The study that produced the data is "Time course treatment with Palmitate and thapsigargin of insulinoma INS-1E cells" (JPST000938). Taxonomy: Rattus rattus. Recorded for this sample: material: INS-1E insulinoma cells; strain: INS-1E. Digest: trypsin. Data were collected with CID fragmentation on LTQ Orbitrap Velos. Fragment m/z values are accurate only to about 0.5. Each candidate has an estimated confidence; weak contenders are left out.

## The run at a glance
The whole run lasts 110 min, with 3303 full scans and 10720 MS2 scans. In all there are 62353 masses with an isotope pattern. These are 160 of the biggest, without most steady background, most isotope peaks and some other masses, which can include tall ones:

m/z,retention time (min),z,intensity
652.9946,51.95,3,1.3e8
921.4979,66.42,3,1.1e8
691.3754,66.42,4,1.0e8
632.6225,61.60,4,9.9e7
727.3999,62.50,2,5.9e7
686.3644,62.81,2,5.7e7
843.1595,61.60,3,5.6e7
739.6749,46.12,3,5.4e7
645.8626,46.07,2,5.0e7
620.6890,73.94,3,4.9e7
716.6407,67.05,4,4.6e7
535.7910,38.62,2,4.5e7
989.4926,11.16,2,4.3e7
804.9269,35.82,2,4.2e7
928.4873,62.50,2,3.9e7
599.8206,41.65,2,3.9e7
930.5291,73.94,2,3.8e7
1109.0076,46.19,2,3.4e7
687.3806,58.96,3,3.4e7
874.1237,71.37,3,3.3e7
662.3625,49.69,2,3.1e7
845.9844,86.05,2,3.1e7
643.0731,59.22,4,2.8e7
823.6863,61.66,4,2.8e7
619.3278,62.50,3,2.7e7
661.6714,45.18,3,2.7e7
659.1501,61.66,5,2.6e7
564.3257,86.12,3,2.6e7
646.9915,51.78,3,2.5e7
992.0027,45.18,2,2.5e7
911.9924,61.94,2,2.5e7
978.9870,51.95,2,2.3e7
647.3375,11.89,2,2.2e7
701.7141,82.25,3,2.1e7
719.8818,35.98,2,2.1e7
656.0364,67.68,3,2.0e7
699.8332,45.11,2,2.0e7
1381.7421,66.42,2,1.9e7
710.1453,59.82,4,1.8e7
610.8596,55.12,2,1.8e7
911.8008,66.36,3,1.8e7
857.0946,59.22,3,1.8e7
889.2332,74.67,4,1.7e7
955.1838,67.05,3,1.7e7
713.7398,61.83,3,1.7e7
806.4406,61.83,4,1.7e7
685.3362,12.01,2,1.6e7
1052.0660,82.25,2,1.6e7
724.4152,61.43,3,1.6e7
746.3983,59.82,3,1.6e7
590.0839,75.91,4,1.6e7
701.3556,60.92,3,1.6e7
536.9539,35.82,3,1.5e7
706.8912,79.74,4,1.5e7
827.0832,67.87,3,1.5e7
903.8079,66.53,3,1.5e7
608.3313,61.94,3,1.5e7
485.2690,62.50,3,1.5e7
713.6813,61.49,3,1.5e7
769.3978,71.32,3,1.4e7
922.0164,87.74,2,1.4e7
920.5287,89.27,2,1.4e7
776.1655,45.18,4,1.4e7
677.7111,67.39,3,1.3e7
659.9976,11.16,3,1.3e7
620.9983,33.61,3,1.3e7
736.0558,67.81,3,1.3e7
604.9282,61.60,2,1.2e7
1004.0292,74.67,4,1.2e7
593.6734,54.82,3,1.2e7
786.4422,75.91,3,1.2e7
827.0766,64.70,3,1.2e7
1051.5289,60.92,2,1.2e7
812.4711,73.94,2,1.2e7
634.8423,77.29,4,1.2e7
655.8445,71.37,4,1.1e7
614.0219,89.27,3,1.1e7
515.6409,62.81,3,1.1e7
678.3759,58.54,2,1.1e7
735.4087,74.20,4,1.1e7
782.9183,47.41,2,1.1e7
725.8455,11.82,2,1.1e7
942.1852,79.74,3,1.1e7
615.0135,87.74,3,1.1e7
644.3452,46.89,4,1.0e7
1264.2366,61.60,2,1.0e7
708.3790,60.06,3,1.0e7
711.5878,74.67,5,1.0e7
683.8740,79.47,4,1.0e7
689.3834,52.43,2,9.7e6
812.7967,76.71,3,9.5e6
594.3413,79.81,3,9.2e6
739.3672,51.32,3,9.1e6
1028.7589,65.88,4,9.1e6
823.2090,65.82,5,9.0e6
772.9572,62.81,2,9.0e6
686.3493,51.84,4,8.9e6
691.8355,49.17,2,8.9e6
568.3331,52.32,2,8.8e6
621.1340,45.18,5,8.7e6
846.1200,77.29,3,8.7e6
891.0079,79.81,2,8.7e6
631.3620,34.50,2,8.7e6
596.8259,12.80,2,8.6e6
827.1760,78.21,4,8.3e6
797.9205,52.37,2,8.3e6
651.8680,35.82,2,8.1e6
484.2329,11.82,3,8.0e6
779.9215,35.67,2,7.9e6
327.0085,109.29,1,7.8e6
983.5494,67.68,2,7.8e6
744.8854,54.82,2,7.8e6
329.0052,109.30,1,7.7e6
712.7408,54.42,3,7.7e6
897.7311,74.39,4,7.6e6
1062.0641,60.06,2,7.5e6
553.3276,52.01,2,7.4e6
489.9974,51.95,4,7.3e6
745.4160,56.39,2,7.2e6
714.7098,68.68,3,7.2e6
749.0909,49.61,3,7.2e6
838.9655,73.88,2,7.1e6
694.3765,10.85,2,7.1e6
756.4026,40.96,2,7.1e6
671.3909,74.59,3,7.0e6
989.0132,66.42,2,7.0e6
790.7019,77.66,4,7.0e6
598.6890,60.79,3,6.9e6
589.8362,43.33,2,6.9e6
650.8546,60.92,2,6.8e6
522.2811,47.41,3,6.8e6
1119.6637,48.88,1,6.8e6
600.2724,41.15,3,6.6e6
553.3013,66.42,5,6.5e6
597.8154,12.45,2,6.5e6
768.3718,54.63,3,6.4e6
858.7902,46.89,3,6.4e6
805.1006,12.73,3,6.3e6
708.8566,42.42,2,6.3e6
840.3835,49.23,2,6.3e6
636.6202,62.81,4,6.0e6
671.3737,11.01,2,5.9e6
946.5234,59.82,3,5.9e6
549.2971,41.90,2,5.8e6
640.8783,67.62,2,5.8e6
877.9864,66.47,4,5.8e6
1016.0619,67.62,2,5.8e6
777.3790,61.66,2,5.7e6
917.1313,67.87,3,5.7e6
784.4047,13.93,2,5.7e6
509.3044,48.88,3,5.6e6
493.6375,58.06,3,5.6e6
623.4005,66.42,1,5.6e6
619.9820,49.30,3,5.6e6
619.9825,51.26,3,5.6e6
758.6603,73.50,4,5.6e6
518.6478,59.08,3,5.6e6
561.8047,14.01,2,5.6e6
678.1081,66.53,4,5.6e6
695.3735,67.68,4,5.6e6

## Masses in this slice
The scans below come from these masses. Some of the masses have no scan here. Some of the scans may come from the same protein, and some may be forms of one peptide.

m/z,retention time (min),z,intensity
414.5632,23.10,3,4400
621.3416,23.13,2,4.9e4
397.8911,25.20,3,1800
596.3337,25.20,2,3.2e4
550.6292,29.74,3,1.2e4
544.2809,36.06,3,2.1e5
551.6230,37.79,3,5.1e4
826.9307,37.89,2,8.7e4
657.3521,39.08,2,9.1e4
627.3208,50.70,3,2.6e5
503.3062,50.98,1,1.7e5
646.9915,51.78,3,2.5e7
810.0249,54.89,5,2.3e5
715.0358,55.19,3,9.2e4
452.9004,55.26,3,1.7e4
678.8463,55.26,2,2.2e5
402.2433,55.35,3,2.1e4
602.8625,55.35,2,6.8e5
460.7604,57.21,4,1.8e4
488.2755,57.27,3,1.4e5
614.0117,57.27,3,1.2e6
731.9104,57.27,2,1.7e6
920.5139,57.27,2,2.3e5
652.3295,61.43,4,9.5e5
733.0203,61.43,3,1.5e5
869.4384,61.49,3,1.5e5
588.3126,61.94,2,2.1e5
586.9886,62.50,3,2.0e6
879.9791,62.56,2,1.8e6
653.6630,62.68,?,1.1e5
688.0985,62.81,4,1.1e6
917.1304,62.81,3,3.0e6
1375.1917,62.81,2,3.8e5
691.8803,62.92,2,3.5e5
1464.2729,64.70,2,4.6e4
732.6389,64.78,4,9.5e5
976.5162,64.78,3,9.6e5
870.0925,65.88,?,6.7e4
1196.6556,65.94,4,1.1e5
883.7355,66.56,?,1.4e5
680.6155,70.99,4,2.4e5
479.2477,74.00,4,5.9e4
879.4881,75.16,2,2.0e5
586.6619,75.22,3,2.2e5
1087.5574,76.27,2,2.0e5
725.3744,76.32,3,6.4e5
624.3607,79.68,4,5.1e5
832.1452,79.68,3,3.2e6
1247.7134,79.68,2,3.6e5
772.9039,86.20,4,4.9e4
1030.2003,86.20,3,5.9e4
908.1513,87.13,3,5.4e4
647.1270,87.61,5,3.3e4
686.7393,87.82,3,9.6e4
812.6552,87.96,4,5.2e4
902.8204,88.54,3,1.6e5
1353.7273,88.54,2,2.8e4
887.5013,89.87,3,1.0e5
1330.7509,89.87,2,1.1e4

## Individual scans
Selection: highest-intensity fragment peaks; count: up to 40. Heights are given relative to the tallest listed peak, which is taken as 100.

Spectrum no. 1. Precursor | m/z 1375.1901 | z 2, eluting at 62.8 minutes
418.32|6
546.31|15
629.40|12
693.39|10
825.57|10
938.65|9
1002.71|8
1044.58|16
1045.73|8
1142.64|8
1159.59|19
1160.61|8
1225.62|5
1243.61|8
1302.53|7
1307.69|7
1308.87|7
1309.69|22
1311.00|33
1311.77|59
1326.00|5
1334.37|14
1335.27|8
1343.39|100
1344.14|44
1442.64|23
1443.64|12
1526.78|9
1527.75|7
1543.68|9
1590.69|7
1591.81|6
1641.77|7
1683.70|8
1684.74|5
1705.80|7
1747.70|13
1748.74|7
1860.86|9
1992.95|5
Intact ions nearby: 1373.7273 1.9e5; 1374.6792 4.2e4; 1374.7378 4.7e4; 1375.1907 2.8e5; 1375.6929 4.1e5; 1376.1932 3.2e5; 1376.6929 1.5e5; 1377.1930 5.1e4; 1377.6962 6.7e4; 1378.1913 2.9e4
Shortlist:
* [+304.2054]-LQM[+15.9949]PVLGM[+15.9949]TPADDFC[+57.0215]QGTK[+304.2054]: 99%
Peak annotations:
mz,ion
1442.64,y10
1159.59,y7
1044.58,y6
546.31,b2
1747.70,y13
1443.64,y10 isotope
693.39,b3
1860.86,y14
1543.68,y11
1526.78,y11-NH3
1142.64,y7-NH3
1160.61,y7 isotope
1045.73,y6 isotope
1002.71,b6
1748.74,y13 isotope
1590.69,b12
1308.87,b9 isotope
1705.80,b13
1307.69,b9
1527.75,y11-NH3 isotope
418.32,b1
1591.81,b12 isotope

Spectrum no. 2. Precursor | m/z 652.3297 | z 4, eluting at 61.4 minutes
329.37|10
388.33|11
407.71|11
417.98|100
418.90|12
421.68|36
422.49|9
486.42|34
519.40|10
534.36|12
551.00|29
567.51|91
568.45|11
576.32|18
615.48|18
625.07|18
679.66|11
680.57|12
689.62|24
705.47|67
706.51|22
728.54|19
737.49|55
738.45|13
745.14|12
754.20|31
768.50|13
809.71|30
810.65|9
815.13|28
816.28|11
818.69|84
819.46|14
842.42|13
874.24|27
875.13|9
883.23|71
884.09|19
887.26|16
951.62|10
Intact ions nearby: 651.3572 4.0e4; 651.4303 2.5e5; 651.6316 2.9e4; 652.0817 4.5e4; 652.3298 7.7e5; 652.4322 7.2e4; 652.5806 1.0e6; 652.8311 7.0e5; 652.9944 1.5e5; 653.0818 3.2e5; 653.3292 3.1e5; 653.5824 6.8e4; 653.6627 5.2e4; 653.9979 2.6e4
Shortlist:
* [+304.2054]-TLGEHEEEEDLADSGRLFVR: 99%
Peak annotations:
mz,ion
417.98,y7²⁺
567.51,y10²⁺
818.69,y14²⁺
883.23,y15²⁺
705.47,b4
737.49,b10²⁺
421.68,b5²⁺
486.42,b6²⁺
754.20,y13²⁺
551.00,b7²⁺
689.62,y12²⁺
706.51,b4 isotope
728.54,b10-H2O²⁺ or y19-H2O³⁺
615.48,b8²⁺
576.32,b3
625.07,y11²⁺
887.26,b13²⁺
842.42,b5
534.36,y4
951.62,y16²⁺
519.40,b2

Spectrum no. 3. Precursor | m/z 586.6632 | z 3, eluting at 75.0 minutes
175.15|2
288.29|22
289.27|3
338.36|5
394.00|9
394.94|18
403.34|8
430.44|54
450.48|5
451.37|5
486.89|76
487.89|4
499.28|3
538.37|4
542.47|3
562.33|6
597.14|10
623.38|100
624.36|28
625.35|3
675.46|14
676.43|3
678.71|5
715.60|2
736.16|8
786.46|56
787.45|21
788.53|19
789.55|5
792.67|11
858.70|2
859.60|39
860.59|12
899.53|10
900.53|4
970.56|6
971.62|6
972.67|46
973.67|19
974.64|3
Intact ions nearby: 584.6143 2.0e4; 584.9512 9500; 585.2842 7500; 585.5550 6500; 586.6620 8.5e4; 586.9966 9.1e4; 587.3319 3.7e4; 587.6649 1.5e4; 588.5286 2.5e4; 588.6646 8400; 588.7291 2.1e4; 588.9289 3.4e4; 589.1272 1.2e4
Shortlist:
* [+304.2054]-QELIALYGYDIR: 99%
Peak annotations:
mz,ion
623.38,y5
486.89,b6²⁺
786.46,y6
430.44,b5²⁺
972.67,b6
859.60,b5
624.36,y5 isotope
288.29,y2
787.45,y6 isotope
973.67,b6 isotope
394.94,b4²⁺
675.46,b3
860.59,b5 isotope
792.67,b11²⁺
597.14,b8²⁺
899.53,y7
394.00,y6²⁺
736.16,b10²⁺
403.34,y3
970.56,y8
562.33,b2
450.48,y7²⁺
900.53,y7 isotope
676.43,b3 isotope
542.47,y9²⁺
175.15,y1

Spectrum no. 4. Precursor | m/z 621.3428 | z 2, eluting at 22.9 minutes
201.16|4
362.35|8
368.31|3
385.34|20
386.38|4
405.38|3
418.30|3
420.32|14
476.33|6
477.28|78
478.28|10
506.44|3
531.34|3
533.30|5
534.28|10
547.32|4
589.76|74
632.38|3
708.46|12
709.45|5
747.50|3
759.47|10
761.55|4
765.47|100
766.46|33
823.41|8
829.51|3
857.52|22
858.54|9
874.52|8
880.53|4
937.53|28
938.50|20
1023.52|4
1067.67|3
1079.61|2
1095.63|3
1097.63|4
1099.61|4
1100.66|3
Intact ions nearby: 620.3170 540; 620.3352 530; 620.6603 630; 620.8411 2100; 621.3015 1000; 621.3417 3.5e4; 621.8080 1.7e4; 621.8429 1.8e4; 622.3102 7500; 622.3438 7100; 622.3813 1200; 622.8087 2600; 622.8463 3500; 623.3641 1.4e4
Shortlist:
* [+304.2054]-GDGPPEPLR: 99%
Peak annotations:
mz,ion
765.47,y7
477.28,b2
766.46,y7 isotope
937.53,b7-NH3
857.52,b6
938.50,b7-NH3 isotope
385.34,y3
708.46,y6
534.28,b3
478.28,b2 isotope
858.54,b6 isotope
362.35,b1
709.45,y6 isotope
880.53,y8
386.38,y3 isotope
1067.67,b8
506.44,a3
368.31,y3-NH3
747.50,y7-H2O
829.51,a6

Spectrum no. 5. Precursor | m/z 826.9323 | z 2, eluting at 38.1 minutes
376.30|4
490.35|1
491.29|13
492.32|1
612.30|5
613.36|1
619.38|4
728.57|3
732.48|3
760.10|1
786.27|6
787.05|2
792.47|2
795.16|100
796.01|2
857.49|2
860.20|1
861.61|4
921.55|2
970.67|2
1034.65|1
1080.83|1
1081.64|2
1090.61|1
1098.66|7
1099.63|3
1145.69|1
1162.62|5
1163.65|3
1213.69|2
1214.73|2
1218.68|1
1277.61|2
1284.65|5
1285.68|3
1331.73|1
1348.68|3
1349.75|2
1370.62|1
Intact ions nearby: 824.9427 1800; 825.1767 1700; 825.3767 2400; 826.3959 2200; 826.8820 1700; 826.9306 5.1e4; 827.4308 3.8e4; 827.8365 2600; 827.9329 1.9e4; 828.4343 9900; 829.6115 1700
Shortlist:
* [+304.2054]-ADQIETQQLM[+15.9949]R: 99%
Peak annotations:
mz,ion
491.29,b2
1162.62,y9
861.61,b5
376.30,b1
619.38,b3
732.48,b4
1163.65,y9 isotope
921.55,y7
792.47,y6
492.32,b2 isotope
1331.73,b9
1218.68,b8
1090.61,b7

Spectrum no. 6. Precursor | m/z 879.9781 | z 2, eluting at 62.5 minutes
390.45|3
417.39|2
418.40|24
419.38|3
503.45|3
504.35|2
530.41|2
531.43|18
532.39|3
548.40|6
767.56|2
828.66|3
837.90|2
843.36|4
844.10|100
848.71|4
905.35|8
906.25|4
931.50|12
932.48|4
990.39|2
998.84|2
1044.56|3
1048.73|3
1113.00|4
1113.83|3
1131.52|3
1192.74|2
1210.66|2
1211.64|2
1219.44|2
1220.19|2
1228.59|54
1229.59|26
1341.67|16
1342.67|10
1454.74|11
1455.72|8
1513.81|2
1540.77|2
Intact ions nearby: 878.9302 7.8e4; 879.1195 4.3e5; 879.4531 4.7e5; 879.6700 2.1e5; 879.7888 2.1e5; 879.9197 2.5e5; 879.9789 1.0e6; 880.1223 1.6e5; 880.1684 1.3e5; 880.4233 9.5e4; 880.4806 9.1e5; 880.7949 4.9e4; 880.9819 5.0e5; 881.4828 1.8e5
Shortlist:
* [+304.2054]-LLPSIGPGSEEEAR: 99%
Peak annotations:
mz,ion
1228.59,y12
1229.59,y12 isotope
418.40,b1
531.43,b2
1341.67,y13
931.50,y9
1342.67,y13 isotope
932.48,y9 isotope
503.45,a2
390.45,a1
1131.52,y11
828.66,b5
532.39,b2 isotope
419.38,b1 isotope
1044.56,y10
1211.64,y12-NH3
1210.66,y12-H2O
1513.81,b12

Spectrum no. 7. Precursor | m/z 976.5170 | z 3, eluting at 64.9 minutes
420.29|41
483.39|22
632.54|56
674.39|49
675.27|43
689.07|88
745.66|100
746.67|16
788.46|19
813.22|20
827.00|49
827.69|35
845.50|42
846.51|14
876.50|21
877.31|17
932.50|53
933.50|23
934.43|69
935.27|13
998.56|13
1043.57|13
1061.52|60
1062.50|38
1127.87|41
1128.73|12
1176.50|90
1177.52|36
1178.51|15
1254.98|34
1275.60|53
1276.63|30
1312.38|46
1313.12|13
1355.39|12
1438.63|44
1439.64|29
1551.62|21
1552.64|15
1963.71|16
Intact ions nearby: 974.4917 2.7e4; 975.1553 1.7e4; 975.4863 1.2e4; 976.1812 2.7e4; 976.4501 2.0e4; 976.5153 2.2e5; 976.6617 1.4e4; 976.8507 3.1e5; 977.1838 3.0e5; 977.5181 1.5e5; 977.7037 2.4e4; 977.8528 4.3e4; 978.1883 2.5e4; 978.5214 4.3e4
Shortlist:
* [+304.2054]-DLK[+304.2054]PSNILYVDESGNPEC[+57.0215]LR: 99%
Peak annotations:
mz,ion
745.66,b8²⁺
1176.50,y10
689.07,b7²⁺
934.43,b11²⁺
1061.52,y9
632.54,b6²⁺
932.50,y8
1275.60,y11
827.00,b9²⁺
674.39,y5
1438.63,y12
845.50,y7
1127.87,b15²⁺
420.29,b1
1062.50,y9 isotope
1177.52,y10 isotope
1254.98,y19²⁺
1276.63,y11 isotope
1439.64,y12 isotope
483.39,b3²⁺
876.50,b10²⁺
1551.62,y13
788.46,y6
1552.64,y13 isotope
846.51,y7 isotope
1043.57,y9-H2O
998.56,b12²⁺

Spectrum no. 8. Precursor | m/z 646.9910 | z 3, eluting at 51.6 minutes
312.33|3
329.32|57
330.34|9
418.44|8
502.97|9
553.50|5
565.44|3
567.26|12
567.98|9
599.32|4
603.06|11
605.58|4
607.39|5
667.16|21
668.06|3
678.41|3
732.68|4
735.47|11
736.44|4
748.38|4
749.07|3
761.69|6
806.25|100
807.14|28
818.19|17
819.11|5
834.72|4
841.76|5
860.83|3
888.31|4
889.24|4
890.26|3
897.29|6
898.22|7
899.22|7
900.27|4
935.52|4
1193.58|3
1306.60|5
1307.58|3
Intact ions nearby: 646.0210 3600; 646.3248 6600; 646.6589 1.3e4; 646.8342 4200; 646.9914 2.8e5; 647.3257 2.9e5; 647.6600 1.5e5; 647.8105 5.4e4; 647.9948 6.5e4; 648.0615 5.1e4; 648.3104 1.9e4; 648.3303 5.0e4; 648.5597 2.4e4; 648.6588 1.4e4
Shortlist: unidentified

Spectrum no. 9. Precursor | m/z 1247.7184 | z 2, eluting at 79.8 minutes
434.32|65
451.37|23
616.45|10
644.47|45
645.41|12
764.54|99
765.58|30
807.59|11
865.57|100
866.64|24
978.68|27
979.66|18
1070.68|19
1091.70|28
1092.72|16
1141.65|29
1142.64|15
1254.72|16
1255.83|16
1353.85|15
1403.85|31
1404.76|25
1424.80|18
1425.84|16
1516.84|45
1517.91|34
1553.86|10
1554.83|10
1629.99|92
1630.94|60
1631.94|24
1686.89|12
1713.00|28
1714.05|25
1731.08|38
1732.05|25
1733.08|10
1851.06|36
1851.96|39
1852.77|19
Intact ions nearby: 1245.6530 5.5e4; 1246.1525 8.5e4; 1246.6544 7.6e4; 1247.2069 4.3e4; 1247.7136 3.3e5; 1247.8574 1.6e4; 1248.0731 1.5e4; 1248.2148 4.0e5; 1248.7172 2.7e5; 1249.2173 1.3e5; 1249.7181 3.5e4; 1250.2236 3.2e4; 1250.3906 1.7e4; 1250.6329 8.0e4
Shortlist:
* [+304.2054]-EPLPSLEAVYLITPSEK[+304.2054]: 99%
Peak annotations:
mz,ion
865.57,y5
764.54,y4
1629.99,b12
434.32,b1
1630.94,b12 isotope
1516.84,b11
644.47,b3
1851.96,y14 isotope
1731.08,b13
1851.06,y14
1517.91,b11 isotope
1403.85,b10
765.58,y4 isotope
1141.65,b8
1713.00,b13-H2O
1091.70,y7
978.68,y6
1732.05,b13 isotope
1404.76,b10 isotope
1714.05,b13-H2O isotope
866.64,y5 isotope
451.37,y1
1070.68,b7
1424.80,y10
979.66,y6 isotope
1254.72,y8
1092.72,y7 isotope
1255.83,y8 isotope
1425.84,y10 isotope
1142.64,b8 isotope
1353.85,y9
645.41,b3 isotope
1553.86,y11
616.45,a3
1554.83,y11 isotope

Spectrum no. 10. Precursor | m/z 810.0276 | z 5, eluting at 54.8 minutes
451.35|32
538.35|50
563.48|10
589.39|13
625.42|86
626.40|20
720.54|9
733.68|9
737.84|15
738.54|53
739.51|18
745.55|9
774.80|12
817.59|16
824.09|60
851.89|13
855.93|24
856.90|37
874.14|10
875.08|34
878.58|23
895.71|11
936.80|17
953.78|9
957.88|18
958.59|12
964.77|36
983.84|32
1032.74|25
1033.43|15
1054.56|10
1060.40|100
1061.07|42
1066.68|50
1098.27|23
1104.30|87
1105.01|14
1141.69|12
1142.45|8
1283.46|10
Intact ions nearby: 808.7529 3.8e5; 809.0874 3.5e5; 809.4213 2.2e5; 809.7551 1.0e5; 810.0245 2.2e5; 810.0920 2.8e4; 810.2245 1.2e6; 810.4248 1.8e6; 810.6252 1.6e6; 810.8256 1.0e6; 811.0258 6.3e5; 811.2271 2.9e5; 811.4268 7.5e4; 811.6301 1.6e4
Shortlist: not identified

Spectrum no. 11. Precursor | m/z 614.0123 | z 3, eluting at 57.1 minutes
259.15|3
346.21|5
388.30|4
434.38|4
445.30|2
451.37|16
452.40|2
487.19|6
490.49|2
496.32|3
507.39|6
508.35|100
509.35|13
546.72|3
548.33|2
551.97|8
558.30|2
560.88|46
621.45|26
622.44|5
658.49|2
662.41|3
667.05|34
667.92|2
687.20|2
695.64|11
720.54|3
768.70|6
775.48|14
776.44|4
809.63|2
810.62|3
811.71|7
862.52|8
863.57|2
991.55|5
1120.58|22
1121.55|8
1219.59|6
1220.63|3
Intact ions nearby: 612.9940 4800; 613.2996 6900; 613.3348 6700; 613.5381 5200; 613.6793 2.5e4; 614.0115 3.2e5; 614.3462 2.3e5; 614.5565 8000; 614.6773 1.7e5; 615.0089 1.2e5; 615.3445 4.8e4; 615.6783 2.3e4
Shortlist:
* [+304.2054]-ENNLSEEVLGK[+304.2054]: 99%
Peak annotations:
mz,ion
508.35,y2
560.88,b7²⁺
667.05,b9²⁺
621.45,y3
1120.58,b7
451.37,y1
775.48,b4
509.35,y2 isotope
695.64,b10²⁺
1121.55,b7 isotope
551.97,b7-H2O²⁺
862.52,b5
1219.59,b8
991.55,b6
622.44,y3 isotope
776.44,b4 isotope
388.30,b4²⁺
662.41,b3
496.32,b6²⁺
720.54,y4
1220.63,b8 isotope
863.57,b5 isotope
452.40,y1 isotope
548.33,b2

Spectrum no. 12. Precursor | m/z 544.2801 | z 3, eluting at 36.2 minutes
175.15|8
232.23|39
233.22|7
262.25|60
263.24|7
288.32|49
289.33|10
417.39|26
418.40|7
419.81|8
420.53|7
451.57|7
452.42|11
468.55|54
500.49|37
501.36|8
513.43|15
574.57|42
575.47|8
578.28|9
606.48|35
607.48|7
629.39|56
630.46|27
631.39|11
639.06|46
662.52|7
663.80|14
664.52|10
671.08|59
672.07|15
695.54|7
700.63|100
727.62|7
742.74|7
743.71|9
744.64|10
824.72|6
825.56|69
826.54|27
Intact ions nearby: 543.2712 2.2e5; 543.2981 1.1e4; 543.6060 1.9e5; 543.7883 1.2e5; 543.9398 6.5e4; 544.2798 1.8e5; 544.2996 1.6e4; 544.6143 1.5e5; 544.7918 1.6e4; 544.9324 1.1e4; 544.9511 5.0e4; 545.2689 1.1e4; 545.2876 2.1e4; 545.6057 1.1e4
Shortlist: no peptide assigned

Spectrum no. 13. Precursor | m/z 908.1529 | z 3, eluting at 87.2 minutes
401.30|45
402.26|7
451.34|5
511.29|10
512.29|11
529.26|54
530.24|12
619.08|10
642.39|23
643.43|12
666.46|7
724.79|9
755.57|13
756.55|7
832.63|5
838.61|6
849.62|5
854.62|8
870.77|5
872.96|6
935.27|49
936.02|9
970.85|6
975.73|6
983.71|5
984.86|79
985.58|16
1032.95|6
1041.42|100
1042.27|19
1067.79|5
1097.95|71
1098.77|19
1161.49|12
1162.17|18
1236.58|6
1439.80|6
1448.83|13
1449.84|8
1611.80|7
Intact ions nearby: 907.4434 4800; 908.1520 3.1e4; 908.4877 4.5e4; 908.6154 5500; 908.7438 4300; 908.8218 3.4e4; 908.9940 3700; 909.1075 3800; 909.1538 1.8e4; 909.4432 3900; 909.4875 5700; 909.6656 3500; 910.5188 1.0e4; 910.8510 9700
Shortlist:
* [+304.2054]-TFLP[+15.9949]C[+57.0215]PAELVYQEVILQPER: 35%
* [+304.2054]-TFLPC[+57.0215]P[+15.9949]AELVYQEVILQPER: 35%
The site of the modification is ambiguous.
Peak annotations (best match):
mz,ion
1041.42,b15²⁺
984.86,b14²⁺
1097.95,b16²⁺
529.26,y4
935.27,b13²⁺
401.30,y3
642.39,y5
1448.83,b10
755.57,y6
643.43,y5 isotope
1161.49,b17²⁺
530.24,y4 isotope
512.29,y4-NH3
619.08,b8²⁺
511.29,y4-H2O
724.79,b10²⁺
854.62,y7
1449.84,b10 isotope
402.26,y3 isotope
1611.80,b11
666.46,b3
756.55,y6 isotope
1236.58,b8
975.73,b14-H2O²⁺
870.77,b12²⁺
983.71,y8

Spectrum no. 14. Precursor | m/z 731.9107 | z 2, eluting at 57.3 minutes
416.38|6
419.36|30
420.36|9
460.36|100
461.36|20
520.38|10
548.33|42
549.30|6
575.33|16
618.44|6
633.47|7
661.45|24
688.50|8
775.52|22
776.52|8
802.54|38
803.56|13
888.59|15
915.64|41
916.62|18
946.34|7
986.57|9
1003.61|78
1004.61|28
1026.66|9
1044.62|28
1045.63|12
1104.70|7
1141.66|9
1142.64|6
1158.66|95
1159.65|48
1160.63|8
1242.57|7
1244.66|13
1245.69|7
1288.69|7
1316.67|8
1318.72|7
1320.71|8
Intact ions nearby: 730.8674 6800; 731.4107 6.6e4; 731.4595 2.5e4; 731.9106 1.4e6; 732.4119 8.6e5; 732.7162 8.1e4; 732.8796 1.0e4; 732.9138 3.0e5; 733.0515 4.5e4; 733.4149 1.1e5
Shortlist:
* [+304.2054]-NEINIDTLAR: 99%
Peak annotations:
mz,ion
460.36,y4
1003.61,b6
548.33,b2
915.64,y8
802.54,y7
419.36,b1
1004.61,b6 isotope
1044.62,y9
661.45,b3
775.52,b4
461.36,y4 isotope
916.62,y8 isotope
575.33,y5
888.59,b5
803.56,y7 isotope
1045.63,y9 isotope
520.38,a2
1026.66,y9-H2O
986.57,b6-NH3
420.36,b1 isotope
688.50,y6
776.52,b4 isotope
1104.70,b7
1288.69,b9
633.47,a3
549.30,b2 isotope

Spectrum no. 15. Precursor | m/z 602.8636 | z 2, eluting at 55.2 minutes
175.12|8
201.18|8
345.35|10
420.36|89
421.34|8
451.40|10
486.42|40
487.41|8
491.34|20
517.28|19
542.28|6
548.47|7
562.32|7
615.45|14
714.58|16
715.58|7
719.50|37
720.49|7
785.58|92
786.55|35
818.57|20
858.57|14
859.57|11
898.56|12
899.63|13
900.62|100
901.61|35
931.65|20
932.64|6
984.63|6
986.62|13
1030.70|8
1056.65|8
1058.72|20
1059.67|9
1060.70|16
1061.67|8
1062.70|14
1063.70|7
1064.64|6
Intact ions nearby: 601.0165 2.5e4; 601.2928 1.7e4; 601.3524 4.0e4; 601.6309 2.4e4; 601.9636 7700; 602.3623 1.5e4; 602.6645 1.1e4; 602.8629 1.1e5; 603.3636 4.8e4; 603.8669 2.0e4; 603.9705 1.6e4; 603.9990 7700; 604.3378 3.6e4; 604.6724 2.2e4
Shortlist:
* [+304.2054]-DAVEVLVR: 99%
Peak annotations:
mz,ion
785.58,y7
420.36,b1
486.42,y4
719.50,b4
786.55,y7 isotope
818.57,b5
931.65,b6
491.34,b2
714.58,y6
615.45,y5
175.12,y1
421.34,b1 isotope
1030.70,b7
487.41,y4 isotope
720.49,b4 isotope
715.58,y6 isotope
562.32,a3
932.64,b6 isotope

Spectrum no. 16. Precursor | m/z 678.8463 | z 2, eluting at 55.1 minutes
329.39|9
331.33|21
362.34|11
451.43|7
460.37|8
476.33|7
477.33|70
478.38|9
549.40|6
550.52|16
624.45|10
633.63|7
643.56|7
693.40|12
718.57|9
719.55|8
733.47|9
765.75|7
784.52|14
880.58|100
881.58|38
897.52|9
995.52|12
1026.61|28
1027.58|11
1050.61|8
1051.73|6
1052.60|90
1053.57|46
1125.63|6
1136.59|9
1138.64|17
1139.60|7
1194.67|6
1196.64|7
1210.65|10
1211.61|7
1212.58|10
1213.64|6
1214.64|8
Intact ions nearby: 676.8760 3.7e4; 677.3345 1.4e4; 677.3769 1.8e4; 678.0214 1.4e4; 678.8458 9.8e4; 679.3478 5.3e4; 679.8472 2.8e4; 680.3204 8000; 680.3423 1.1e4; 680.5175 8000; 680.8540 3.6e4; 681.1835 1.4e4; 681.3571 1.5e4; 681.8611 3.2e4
Shortlist:
* [+304.2054]-GDFC[+57.0215]IQ[+0.9840]VGR: 99%
Peak annotations:
mz,ion
880.58,y7
477.33,b2
881.58,y7 isotope
1026.61,b6
331.33,y3
784.52,b4
995.52,y8
1027.58,b6 isotope
362.34,b1
624.45,b3
733.47,y6
897.52,b5
478.38,b2 isotope
460.37,y4
1125.63,b7

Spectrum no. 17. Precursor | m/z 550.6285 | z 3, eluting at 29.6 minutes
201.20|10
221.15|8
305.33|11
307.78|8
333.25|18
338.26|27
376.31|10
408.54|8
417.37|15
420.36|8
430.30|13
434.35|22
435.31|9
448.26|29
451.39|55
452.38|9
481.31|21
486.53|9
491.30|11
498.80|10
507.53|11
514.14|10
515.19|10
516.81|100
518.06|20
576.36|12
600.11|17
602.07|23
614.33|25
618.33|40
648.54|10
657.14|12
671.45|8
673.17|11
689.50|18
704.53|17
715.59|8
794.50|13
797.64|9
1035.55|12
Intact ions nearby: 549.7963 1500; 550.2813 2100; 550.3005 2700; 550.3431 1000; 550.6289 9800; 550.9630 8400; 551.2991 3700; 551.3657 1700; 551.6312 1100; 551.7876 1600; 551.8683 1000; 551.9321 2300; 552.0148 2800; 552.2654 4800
Shortlist:
* [+304.2054]-ASIQEQAAVDGTR: 99%
Peak annotations:
mz,ion
516.81,b7²⁺
618.33,y6
448.26,y4
602.07,b9²⁺
481.31,b6²⁺
333.25,y3
689.50,y7
704.53,b4
430.30,y4-H2O
576.36,b3
376.31,b1

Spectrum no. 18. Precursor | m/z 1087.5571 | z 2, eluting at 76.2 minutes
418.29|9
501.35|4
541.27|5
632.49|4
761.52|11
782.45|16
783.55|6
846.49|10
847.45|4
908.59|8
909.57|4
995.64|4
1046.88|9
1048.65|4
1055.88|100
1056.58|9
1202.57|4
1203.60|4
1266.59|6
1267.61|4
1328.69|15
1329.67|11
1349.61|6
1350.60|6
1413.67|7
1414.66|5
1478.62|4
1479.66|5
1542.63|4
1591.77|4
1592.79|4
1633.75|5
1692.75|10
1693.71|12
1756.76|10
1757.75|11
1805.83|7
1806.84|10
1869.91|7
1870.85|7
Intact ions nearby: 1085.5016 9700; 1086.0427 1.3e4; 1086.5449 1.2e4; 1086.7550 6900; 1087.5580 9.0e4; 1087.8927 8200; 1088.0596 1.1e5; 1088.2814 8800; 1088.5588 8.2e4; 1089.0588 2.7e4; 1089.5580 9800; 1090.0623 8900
Shortlist:
* [+304.2054]-LTLEFSAFDM[+15.9949]SAPTPAR: 90%
Peak annotations:
mz,ion
1328.69,b9
761.52,b4
1757.75,y16 isotope
1329.67,b9 isotope
846.49,y8
1756.76,y16
418.29,b1
908.59,b5
1413.67,y13
1266.59,y12
541.27,y5
1414.66,y13 isotope
1633.75,b12
1048.65,b7-H2O
501.35,b2-H2O
995.64,b6
1267.61,y12 isotope
847.45,y8 isotope
632.49,b3
909.57,b5 isotope
1542.63,y14

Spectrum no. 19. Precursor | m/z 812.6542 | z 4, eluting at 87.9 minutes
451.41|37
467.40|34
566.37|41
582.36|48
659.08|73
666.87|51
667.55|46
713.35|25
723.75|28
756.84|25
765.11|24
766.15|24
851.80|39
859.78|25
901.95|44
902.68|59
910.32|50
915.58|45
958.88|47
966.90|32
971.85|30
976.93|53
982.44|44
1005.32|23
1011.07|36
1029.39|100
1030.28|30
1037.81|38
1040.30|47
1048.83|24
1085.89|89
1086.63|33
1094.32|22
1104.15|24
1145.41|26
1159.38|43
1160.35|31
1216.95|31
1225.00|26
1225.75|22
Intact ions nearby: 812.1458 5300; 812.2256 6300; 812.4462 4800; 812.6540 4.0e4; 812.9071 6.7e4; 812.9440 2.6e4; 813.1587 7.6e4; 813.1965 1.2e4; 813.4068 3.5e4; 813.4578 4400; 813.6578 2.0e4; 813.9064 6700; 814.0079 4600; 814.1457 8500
Shortlist:
* [+304.2054]-ASGEM[+15.9949]ASAQYITAALRDLFDSM[+31.9898]DK[+304.2054]: 40%
Peak annotations:
mz,ion
1029.39,b17²⁺
1085.89,b18²⁺
910.32,y13²⁺ or y21³⁺
1159.38,b19²⁺
566.37,y2
451.41,y1
966.90,y14²⁺
1216.95,b20²⁺
971.85,b16²⁺
859.78,y12²⁺
756.84,b12-H2O²⁺

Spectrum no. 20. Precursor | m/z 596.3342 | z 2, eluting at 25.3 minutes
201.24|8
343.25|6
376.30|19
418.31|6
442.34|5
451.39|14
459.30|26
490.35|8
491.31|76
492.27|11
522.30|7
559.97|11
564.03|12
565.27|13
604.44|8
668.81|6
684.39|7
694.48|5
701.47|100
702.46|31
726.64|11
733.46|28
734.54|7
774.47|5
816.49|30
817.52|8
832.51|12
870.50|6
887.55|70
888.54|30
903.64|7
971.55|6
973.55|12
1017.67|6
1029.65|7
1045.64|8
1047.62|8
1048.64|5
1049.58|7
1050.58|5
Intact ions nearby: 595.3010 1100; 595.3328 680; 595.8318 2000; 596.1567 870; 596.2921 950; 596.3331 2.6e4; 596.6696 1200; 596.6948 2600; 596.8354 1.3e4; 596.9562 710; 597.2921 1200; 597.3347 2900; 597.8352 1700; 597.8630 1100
Shortlist:
* [+304.2054]-ADLEVANR: 99%
Peak annotations:
mz,ion
701.47,y6
491.31,b2
702.46,y6 isotope
816.49,y7
733.46,b4
459.30,y4
376.30,b1
832.51,b5
492.27,b2 isotope
604.44,b3
817.52,y7 isotope
734.54,b4 isotope
684.39,y6-NH3
903.64,b6
1017.67,b7
343.25,y3-NH3
442.34,y4-NH3

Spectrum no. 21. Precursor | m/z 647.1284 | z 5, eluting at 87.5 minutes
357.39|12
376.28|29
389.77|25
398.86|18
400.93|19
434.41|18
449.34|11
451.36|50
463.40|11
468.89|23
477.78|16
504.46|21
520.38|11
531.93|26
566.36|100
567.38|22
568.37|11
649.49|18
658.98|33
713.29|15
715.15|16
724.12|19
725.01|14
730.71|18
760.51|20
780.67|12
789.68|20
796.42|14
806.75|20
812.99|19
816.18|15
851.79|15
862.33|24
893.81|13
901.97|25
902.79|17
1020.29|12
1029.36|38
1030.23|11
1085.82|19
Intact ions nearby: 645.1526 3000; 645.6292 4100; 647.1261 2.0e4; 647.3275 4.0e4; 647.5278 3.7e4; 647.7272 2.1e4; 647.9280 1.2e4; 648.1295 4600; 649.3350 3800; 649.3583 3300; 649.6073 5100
Shortlist:
* [+304.2054]-ASGEM[+15.9949]ASAQYITAALRDLFDSM[+15.9949]DK[+304.2054]: 99%
Peak annotations:
mz,ion
566.36,y2
451.36,y1
1029.36,b17²⁺
658.98,b10²⁺
376.28,b1
531.93,y6²⁺
901.97,y13²⁺
567.38,y2 isotope
812.99,y19³⁺
400.93,y4²⁺
724.12,y9²⁺
1085.82,b18²⁺
434.41,y1-NH3 or b6²⁺
649.49,b4
816.18,y11²⁺
851.79,y12²⁺
713.29,y3
796.42,b5
357.39,y3²⁺
780.67,y10²⁺
463.40,b2
520.38,b3

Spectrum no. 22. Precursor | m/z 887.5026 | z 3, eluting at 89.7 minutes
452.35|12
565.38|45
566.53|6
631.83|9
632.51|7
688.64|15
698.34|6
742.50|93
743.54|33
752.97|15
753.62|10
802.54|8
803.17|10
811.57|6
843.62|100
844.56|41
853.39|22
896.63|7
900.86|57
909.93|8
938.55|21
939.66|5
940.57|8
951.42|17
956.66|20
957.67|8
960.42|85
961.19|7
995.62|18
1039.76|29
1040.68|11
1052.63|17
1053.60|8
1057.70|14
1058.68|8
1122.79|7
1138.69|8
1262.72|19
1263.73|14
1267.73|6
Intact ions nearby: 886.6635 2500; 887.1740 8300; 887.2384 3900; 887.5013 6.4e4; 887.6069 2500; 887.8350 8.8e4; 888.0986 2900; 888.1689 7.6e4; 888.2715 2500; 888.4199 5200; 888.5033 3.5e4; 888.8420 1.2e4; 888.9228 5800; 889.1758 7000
Shortlist:
* [+304.2054]-FIPSM[+15.9949]VGPILEVTLTPEVELR: 99%
Peak annotations:
mz,ion
843.62,y7
742.50,y6
960.42,b15²⁺
900.86,b14-H2O²⁺
565.38,b2
844.56,y7 isotope
743.54,y6 isotope
1039.76,y19-H2O²⁺ or y9-H2O
853.39,b13²⁺
938.55,y8-H2O
956.66,y8 or y17²⁺
1262.72,b9
995.62,b6
1052.63,b7
752.97,b11²⁺
688.64,b10²⁺
1263.73,b9 isotope
1057.70,y9
452.35,b1
802.54,b12²⁺
1138.69,y10-H2O
1053.60,b7 isotope
1058.68,y9 isotope
896.63,b5
1122.79,b18²⁺
1267.73,y11-H2O
566.53,b2 isotope

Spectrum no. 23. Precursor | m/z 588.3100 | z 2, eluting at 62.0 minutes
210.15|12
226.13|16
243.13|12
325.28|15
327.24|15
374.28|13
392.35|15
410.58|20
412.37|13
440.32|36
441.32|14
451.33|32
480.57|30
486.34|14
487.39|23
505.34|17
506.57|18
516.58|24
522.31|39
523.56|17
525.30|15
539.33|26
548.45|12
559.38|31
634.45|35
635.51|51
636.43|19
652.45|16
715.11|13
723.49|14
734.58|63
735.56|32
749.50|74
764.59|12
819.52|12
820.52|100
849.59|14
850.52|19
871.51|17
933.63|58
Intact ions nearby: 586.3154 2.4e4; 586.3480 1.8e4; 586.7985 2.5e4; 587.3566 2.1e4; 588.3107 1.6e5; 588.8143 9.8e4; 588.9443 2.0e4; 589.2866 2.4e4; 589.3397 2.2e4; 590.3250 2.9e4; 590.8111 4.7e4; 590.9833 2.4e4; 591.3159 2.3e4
Shortlist: no confident match

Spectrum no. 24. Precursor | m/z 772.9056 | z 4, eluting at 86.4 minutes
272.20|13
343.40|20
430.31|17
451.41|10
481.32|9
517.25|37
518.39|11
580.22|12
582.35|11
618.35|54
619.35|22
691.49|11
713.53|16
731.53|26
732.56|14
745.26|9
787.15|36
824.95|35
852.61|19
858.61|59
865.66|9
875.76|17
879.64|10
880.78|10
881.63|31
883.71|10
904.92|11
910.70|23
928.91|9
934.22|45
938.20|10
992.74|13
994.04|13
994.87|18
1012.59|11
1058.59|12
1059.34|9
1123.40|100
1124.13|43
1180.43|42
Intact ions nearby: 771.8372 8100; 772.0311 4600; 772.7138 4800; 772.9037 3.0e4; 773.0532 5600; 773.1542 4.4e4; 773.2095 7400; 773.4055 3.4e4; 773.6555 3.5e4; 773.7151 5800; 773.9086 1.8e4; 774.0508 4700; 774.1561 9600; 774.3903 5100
Shortlist:
* [+304.2054]-QM[+15.9949]LADLIQFHPGDSLEEILTSSAPR: 99%
Peak annotations:
mz,ion
1123.40,b17²⁺
618.35,y6
517.25,y5
731.53,y7
619.35,y6 isotope
343.40,y3
430.31,y4
713.53,y7-H2O
732.56,y7 isotope
992.74,y18²⁺ or b6
994.04,b15²⁺
272.20,y2
580.22,b2
1058.59,b16²⁺
518.39,y5 isotope
879.64,b5

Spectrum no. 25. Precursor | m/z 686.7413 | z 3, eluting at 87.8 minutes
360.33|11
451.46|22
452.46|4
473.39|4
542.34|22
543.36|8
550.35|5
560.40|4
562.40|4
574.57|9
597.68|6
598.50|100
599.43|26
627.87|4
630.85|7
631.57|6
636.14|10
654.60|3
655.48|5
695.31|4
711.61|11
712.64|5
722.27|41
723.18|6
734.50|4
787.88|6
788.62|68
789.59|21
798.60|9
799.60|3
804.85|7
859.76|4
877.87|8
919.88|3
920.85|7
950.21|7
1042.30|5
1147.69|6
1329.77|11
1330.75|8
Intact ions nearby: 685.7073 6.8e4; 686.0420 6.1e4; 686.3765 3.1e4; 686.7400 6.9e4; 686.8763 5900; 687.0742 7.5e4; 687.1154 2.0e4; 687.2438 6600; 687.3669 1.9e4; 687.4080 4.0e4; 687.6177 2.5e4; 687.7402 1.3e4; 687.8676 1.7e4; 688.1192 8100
Shortlist:
* [+304.2054]-EQLLPFDLSIFK[+304.2054]: 99%
Peak annotations:
mz,ion
598.50,y2
788.62,b4
722.27,b10-H2O²⁺
599.43,y2 isotope
451.46,y1
789.59,b4 isotope
1329.77,b9-H2O
711.61,y3
636.14,y8²⁺
574.57,b7²⁺
798.60,y4
1330.75,b9-H2O isotope
1147.69,b7
712.64,y3 isotope
452.46,y1 isotope
562.40,b2
799.60,y4 isotope

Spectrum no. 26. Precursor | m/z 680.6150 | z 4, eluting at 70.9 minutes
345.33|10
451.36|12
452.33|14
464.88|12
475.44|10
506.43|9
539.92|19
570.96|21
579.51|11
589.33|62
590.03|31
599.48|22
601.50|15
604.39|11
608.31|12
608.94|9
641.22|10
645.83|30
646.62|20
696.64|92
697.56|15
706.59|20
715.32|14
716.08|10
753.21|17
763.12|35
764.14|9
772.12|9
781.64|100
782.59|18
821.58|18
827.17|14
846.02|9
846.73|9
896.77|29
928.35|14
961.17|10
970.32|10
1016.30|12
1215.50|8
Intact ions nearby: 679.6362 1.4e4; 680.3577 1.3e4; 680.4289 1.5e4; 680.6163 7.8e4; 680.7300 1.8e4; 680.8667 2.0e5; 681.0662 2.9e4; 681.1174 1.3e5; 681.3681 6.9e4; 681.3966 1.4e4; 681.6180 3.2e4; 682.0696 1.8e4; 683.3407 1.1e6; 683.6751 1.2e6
Shortlist:
* [+304.2054]-M[+15.9949]TDIM[+15.9949]TEGITIVEDINK[+304.2054]R: 99%
Peak annotations:
mz,ion
781.64,y11²⁺
696.64,y9²⁺
589.33,y2-H2O or y7²⁺
763.12,b11-H2O²⁺
645.83,y8²⁺
896.77,y13²⁺
706.59,b10-H2O²⁺
539.92,y6²⁺
821.58,b12²⁺
753.21,y10²⁺
452.33,b1
715.32,b10²⁺
928.35,b5
464.88,y9³⁺ or b5²⁺
970.32,y14²⁺
475.44,y5²⁺
961.17,y14-H2O²⁺
772.12,b11²⁺
846.02,y12²⁺
1215.50,b8

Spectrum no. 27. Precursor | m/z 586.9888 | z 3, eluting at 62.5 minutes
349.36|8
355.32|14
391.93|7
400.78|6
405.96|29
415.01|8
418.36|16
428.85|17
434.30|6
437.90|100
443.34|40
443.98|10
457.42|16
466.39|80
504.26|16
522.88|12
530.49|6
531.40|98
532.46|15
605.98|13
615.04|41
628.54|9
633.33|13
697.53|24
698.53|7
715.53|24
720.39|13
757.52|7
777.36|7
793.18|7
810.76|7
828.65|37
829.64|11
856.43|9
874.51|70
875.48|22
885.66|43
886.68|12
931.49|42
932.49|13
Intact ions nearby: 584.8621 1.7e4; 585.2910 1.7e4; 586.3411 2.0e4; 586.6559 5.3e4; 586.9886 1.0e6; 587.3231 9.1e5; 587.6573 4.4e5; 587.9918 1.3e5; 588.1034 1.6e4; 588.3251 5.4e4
Same neutral mass as scan 6, at another charge and at about the same time. Shared peaks include that scan's b1, b2, b5 and y9.
Shortlist:
* [+304.2054]-LLPSIGPGSEEEAR: 99%
Peak annotations:
mz,ion
437.90,y8²⁺
531.40,b2
466.39,y9²⁺
874.51,y8
885.66,b6
931.49,y9
615.04,y12²⁺
443.34,b6²⁺
828.65,b5
697.53,b4-H2O
715.53,b4
875.48,y8 isotope
428.85,y8-H2O²⁺
504.26,y4
457.42,y9-H2O²⁺
418.36,b1
532.46,b2 isotope
932.49,y9 isotope
633.33,y5
720.39,y6
605.98,y12-H2O²⁺
886.68,b6 isotope
522.88,y10²⁺
829.64,b5 isotope
856.43,y8-H2O
628.54,b3 or b10²⁺
793.18,b13²⁺
757.52,b12²⁺
698.53,b4-H2O isotope
777.36,y7

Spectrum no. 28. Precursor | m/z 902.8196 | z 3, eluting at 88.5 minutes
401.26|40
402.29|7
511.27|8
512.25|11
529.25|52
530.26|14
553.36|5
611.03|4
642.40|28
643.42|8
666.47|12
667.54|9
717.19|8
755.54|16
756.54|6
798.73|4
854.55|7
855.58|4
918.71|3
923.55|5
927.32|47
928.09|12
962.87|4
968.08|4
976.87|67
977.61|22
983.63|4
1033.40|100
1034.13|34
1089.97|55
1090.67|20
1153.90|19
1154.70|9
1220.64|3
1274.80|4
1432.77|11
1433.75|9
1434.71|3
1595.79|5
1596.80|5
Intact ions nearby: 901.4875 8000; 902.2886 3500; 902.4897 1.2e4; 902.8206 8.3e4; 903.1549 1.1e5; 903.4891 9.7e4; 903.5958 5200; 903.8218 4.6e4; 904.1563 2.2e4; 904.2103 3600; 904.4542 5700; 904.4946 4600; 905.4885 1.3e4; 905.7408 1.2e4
Shortlist:
* [+304.2054]-TFLPC[+57.0215]PAELVYQEVILQPER: 99%
Peak annotations:
mz,ion
1033.40,b15²⁺
976.87,b14²⁺
1089.97,b16²⁺
529.25,y4
927.32,b13²⁺
401.26,y3
642.40,y5
1153.90,b17²⁺
755.54,y6
530.26,y4 isotope
666.47,b3
512.25,y4-NH3
1432.77,b10
1433.75,b10 isotope
717.19,b10²⁺
511.27,y4-H2O
643.42,y5 isotope
854.55,y7
402.29,y3 isotope
756.54,y6 isotope
553.36,b2
923.55,b5
1595.79,b11
1596.80,b11 isotope
798.73,b11²⁺
611.03,b8²⁺
1274.80,y10
855.58,y7 isotope
983.63,y8
1220.64,b8

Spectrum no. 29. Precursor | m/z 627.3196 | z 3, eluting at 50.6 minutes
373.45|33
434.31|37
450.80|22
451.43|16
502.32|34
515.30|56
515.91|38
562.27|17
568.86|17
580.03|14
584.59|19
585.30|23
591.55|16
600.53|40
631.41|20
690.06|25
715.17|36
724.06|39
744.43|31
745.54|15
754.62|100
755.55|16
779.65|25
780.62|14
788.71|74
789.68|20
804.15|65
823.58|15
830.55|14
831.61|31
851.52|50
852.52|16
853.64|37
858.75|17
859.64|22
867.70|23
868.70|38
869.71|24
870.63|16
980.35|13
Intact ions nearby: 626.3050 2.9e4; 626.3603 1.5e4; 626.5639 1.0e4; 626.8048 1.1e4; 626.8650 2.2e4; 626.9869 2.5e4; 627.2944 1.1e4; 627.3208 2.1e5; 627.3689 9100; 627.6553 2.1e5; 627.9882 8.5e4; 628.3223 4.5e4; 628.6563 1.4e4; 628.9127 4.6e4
Shortlist:
* [+304.2054]-EQC[+57.0215]EERIEEVVR: 99%
Peak annotations:
mz,ion
754.62,b9²⁺
804.15,b10²⁺
515.30,y8²⁺
851.52,b4
724.06,y11²⁺
853.64,b11²⁺
434.31,b1
502.32,y4
373.45,y3
744.43,y6
690.06,b8²⁺
450.80,y7²⁺
631.41,y5
562.27,b2
568.86,b6²⁺
852.52,b4 isotope
745.54,y6 isotope
580.03,y9²⁺
980.35,b5

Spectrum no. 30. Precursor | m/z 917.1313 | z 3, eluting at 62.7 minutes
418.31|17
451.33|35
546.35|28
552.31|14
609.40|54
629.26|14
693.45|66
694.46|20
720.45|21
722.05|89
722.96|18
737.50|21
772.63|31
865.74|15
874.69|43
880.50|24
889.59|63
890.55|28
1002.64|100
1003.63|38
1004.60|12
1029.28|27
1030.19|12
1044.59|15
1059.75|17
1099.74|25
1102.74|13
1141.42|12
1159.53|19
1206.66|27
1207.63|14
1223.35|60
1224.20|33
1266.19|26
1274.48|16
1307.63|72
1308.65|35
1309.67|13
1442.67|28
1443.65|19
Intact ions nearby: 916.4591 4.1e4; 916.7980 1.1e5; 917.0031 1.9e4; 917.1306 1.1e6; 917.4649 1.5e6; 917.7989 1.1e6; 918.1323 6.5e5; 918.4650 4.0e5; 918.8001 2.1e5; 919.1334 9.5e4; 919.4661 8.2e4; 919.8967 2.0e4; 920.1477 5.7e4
The same neutral mass as scan 1, at another charge and at about the same time. Recurring here: that scan's b1, b2, b3, b6, b9, y6, y7 and y10.
Shortlist:
* [+304.2054]-LQM[+15.9949]PVLGM[+15.9949]TPADDFC[+57.0215]QGTK[+304.2054]: 99%
Peak annotations:
mz,ion
1002.64,b6
722.05,y10²⁺
1307.63,b9
693.45,b3
889.59,b5
609.40,y3
874.69,y13²⁺
1003.63,b6 isotope
451.33,y1
1308.65,b9 isotope
772.63,y11²⁺
890.55,b5 isotope
1442.67,y10
546.35,b2
1206.66,b8
1029.28,y16²⁺
1099.74,b17²⁺
880.50,y5-NH3
720.45,y4-NH3
737.50,y4
694.46,b3 isotope
1443.65,y10 isotope
1159.53,y7
1059.75,b7
418.31,b1
1274.48,y8
1044.59,y6
1207.63,b8 isotope
552.31,y2
1102.74,y17²⁺

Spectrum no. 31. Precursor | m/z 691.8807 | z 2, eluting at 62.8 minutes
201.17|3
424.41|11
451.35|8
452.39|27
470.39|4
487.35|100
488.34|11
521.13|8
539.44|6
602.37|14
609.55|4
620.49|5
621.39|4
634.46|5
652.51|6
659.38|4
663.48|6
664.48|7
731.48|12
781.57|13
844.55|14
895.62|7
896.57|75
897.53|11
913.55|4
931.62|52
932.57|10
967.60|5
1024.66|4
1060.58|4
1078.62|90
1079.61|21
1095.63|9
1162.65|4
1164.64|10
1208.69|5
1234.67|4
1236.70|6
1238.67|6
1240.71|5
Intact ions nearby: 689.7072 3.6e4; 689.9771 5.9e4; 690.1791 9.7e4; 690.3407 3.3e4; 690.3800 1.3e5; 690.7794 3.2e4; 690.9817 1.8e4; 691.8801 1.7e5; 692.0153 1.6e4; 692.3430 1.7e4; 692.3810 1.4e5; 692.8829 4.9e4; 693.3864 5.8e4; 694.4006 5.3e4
Shortlist:
* [+304.2054]-FSLEDAGALR: 99%
Peak annotations:
mz,ion
487.35,y5
896.57,b5
931.62,y9
452.39,b1
602.37,y6
844.55,y8
781.57,b4
731.48,y7
897.53,b5 isotope
488.34,y5 isotope
424.41,a1
932.57,y9 isotope
1095.63,b8
652.51,b3
539.44,b2
1208.69,b9
634.46,b3-H2O
967.60,b6
470.39,y5-NH3
913.55,y9-H2O
1024.66,b7

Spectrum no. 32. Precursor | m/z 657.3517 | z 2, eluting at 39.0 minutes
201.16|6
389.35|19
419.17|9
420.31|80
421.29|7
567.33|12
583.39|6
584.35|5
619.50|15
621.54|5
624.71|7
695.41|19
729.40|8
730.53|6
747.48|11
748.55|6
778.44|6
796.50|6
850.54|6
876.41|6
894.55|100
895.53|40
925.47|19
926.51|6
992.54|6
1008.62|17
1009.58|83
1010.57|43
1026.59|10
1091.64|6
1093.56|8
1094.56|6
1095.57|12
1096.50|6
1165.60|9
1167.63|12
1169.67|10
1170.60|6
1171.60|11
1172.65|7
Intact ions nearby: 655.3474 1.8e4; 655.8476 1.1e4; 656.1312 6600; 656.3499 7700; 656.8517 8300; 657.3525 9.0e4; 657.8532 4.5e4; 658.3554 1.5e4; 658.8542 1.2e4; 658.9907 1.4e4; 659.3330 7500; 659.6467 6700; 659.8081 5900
Shortlist:
* [+304.2054]-DFQTETIR: 99%
Peak annotations:
mz,ion
894.55,y7
1009.58,b6-NH3
420.31,b1
1010.57,b6-NH3 isotope
895.53,y7 isotope
925.47,b5
695.41,b3
389.35,y3
1008.62,b6-H2O
619.50,y5
567.33,b2
747.48,y6
1026.59,b6
729.40,y6-H2O
421.29,b1 isotope
926.51,b5 isotope
748.55,y6 isotope
876.41,y7-H2O
778.44,b4-H2O
796.50,b4

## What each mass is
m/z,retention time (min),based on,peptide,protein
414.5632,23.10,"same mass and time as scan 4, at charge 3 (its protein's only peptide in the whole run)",[+304.2054]-GDGPPEPLR,Trim35 (rests on one peptide)
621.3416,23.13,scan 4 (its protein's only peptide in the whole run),[+304.2054]-GDGPPEPLR,Trim35 (rests on one peptide)
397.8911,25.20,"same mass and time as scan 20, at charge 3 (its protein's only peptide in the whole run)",[+304.2054]-ADLEVANR,Fem1a (rests on one peptide)
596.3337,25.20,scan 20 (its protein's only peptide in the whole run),[+304.2054]-ADLEVANR,Fem1a (rests on one peptide)
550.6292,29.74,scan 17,[+304.2054]-ASIQEQAAVDGTR,Golm1
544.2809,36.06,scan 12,unknown,-
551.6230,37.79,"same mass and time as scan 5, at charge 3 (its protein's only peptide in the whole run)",[+304.2054]-ADQIETQQLM[+15.9949]R,Ehd1 (or a close relative) (rests on one peptide)
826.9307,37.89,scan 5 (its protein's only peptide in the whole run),[+304.2054]-ADQIETQQLM[+15.9949]R,Ehd1 (or a close relative) (rests on one peptide)
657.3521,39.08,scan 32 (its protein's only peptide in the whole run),[+304.2054]-DFQTETIR,Ubxn7 (rests on one peptide)
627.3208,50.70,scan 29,[+304.2054]-EQC[+57.0215]EERIEEVVR,Golm1
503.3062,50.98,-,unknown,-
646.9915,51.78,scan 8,unknown,-
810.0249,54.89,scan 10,unknown,-
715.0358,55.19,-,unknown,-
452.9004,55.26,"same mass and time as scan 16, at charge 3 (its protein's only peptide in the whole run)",[+304.2054]-GDFC[+57.0215]IQ[+0.9840]VGR,Nme1 (or a close relative) (rests on one peptide)
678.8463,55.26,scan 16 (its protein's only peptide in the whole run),[+304.2054]-GDFC[+57.0215]IQ[+0.9840]VGR,Nme1 (or a close relative) (rests on one peptide)
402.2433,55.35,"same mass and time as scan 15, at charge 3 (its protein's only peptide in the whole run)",[+304.2054]-DAVEVLVR,Uaca (rests on one peptide)
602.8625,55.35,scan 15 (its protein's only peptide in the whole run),[+304.2054]-DAVEVLVR,Uaca (rests on one peptide)
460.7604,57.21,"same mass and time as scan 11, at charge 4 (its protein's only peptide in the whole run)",[+304.2054]-ENNLSEEVLGK[+304.2054],Dlgap4 (rests on one peptide)
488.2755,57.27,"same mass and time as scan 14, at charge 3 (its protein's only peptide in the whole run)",[+304.2054]-NEINIDTLAR,Emc1 (rests on one peptide)
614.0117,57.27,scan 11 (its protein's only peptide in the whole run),[+304.2054]-ENNLSEEVLGK[+304.2054],Dlgap4 (rests on one peptide)
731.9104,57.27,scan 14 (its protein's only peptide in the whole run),[+304.2054]-NEINIDTLAR,Emc1 (rests on one peptide)
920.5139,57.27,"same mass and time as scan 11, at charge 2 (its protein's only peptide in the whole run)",[+304.2054]-ENNLSEEVLGK[+304.2054],Dlgap4 (rests on one peptide)
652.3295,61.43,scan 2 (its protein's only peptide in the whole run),[+304.2054]-TLGEHEEEEDLADSGRLFVR,Rbm19 (rests on one peptide)
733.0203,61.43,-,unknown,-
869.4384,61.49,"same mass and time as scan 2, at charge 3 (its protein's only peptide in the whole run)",[+304.2054]-TLGEHEEEEDLADSGRLFVR,Rbm19 (rests on one peptide)
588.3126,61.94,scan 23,unknown,-
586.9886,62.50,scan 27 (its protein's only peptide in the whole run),[+304.2054]-LLPSIGPGSEEEAR,Cfap53 (rests on one peptide)
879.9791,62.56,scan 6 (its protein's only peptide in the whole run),[+304.2054]-LLPSIGPGSEEEAR,Cfap53 (rests on one peptide)
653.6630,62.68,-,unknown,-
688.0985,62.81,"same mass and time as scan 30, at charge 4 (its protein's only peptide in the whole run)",[+304.2054]-LQM[+15.9949]PVLGM[+15.9949]TPADDFC[+57.0215]QGTK[+304.2054],Dpysl4 (rests on one peptide)
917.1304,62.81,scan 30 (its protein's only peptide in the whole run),[+304.2054]-LQM[+15.9949]PVLGM[+15.9949]TPADDFC[+57.0215]QGTK[+304.2054],Dpysl4 (rests on one peptide)
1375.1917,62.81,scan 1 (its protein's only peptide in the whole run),[+304.2054]-LQM[+15.9949]PVLGM[+15.9949]TPADDFC[+57.0215]QGTK[+304.2054],Dpysl4 (rests on one peptide)
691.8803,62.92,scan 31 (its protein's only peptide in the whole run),[+304.2054]-FSLEDAGALR,Vsig10 (rests on one peptide)
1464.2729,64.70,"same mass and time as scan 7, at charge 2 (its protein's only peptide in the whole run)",[+304.2054]-DLK[+304.2054]PSNILYVDESGNPEC[+57.0215]LR,Rps6ka1 (rests on one peptide)
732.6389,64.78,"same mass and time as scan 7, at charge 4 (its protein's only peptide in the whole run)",[+304.2054]-DLK[+304.2054]PSNILYVDESGNPEC[+57.0215]LR,Rps6ka1 (rests on one peptide)
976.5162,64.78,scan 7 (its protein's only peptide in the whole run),[+304.2054]-DLK[+304.2054]PSNILYVDESGNPEC[+57.0215]LR,Rps6ka1 (rests on one peptide)
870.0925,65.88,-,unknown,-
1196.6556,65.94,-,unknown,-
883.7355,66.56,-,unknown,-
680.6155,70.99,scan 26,[+304.2054]-M[+15.9949]TDIM[+15.9949]TEGITIVEDINK[+304.2054]R,Stxbp1
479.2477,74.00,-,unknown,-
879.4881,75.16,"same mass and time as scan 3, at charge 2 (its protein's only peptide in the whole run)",[+304.2054]-QELIALYGYDIR,Casc3 (rests on one peptide)
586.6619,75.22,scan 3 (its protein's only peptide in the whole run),[+304.2054]-QELIALYGYDIR,Casc3 (rests on one peptide)
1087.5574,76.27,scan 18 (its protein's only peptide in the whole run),[+304.2054]-LTLEFSAFDM[+15.9949]SAPTPAR,Atg7 (rests on one peptide)
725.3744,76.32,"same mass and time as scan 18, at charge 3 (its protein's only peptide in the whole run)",[+304.2054]-LTLEFSAFDM[+15.9949]SAPTPAR,Atg7 (rests on one peptide)
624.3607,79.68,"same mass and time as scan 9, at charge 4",[+304.2054]-EPLPSLEAVYLITPSEK[+304.2054],Stxbp1
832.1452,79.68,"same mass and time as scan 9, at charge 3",[+304.2054]-EPLPSLEAVYLITPSEK[+304.2054],Stxbp1
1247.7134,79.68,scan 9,[+304.2054]-EPLPSLEAVYLITPSEK[+304.2054],Stxbp1
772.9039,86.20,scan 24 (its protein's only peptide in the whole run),[+304.2054]-QM[+15.9949]LADLIQFHPGDSLEEILTSSAPR,Iqgap3 (rests on one peptide)
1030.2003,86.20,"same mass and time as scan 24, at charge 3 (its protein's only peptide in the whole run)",[+304.2054]-QM[+15.9949]LADLIQFHPGDSLEEILTSSAPR,Iqgap3 (rests on one peptide)
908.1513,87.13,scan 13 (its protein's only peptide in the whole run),[+304.2054]-TFLP[+15.9949]C[+57.0215]PAELVYQEVILQPER (only a guess),"Stard3, if the peptide is right (rests on one peptide)"
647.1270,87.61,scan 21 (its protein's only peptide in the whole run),[+304.2054]-ASGEM[+15.9949]ASAQYITAALRDLFDSM[+15.9949]DK[+304.2054],Usp14 (rests on one peptide)
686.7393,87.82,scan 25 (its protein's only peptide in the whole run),[+304.2054]-EQLLPFDLSIFK[+304.2054],Nisch (rests on one peptide)
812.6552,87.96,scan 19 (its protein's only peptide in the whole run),[+304.2054]-ASGEM[+15.9949]ASAQYITAALRDLFDSM[+31.9898]DK[+304.2054] (only a guess),"Usp14, if the peptide is right (rests on one peptide)"
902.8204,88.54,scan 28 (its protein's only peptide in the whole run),[+304.2054]-TFLPC[+57.0215]PAELVYQEVILQPER,Stard3 (rests on one peptide)
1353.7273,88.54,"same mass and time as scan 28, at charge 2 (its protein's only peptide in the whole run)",[+304.2054]-TFLPC[+57.0215]PAELVYQEVILQPER,Stard3 (rests on one peptide)
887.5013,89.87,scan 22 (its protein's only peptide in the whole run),[+304.2054]-FIPSM[+15.9949]VGPILEVTLTPEVELR,Dock5 (rests on one peptide)
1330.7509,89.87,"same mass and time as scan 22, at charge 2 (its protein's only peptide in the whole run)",[+304.2054]-FIPSM[+15.9949]VGPILEVTLTPEVELR,Dock5 (rests on one peptide)

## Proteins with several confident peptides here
- Scans 9 and 26: 2 peptides of Syntaxin-binding protein 1 (Stxbp1, P61765, Rattus norvegicus). These scans cover residues 47-64 and 66-82 of its 594 residues.
- Scans 17 and 29: 2 peptides of Golgi membrane protein 1 (Golm1, A0ABK0M4C4, Rattus norvegicus). These scans cover residues 244-255 and 338-350 of its 559 residues.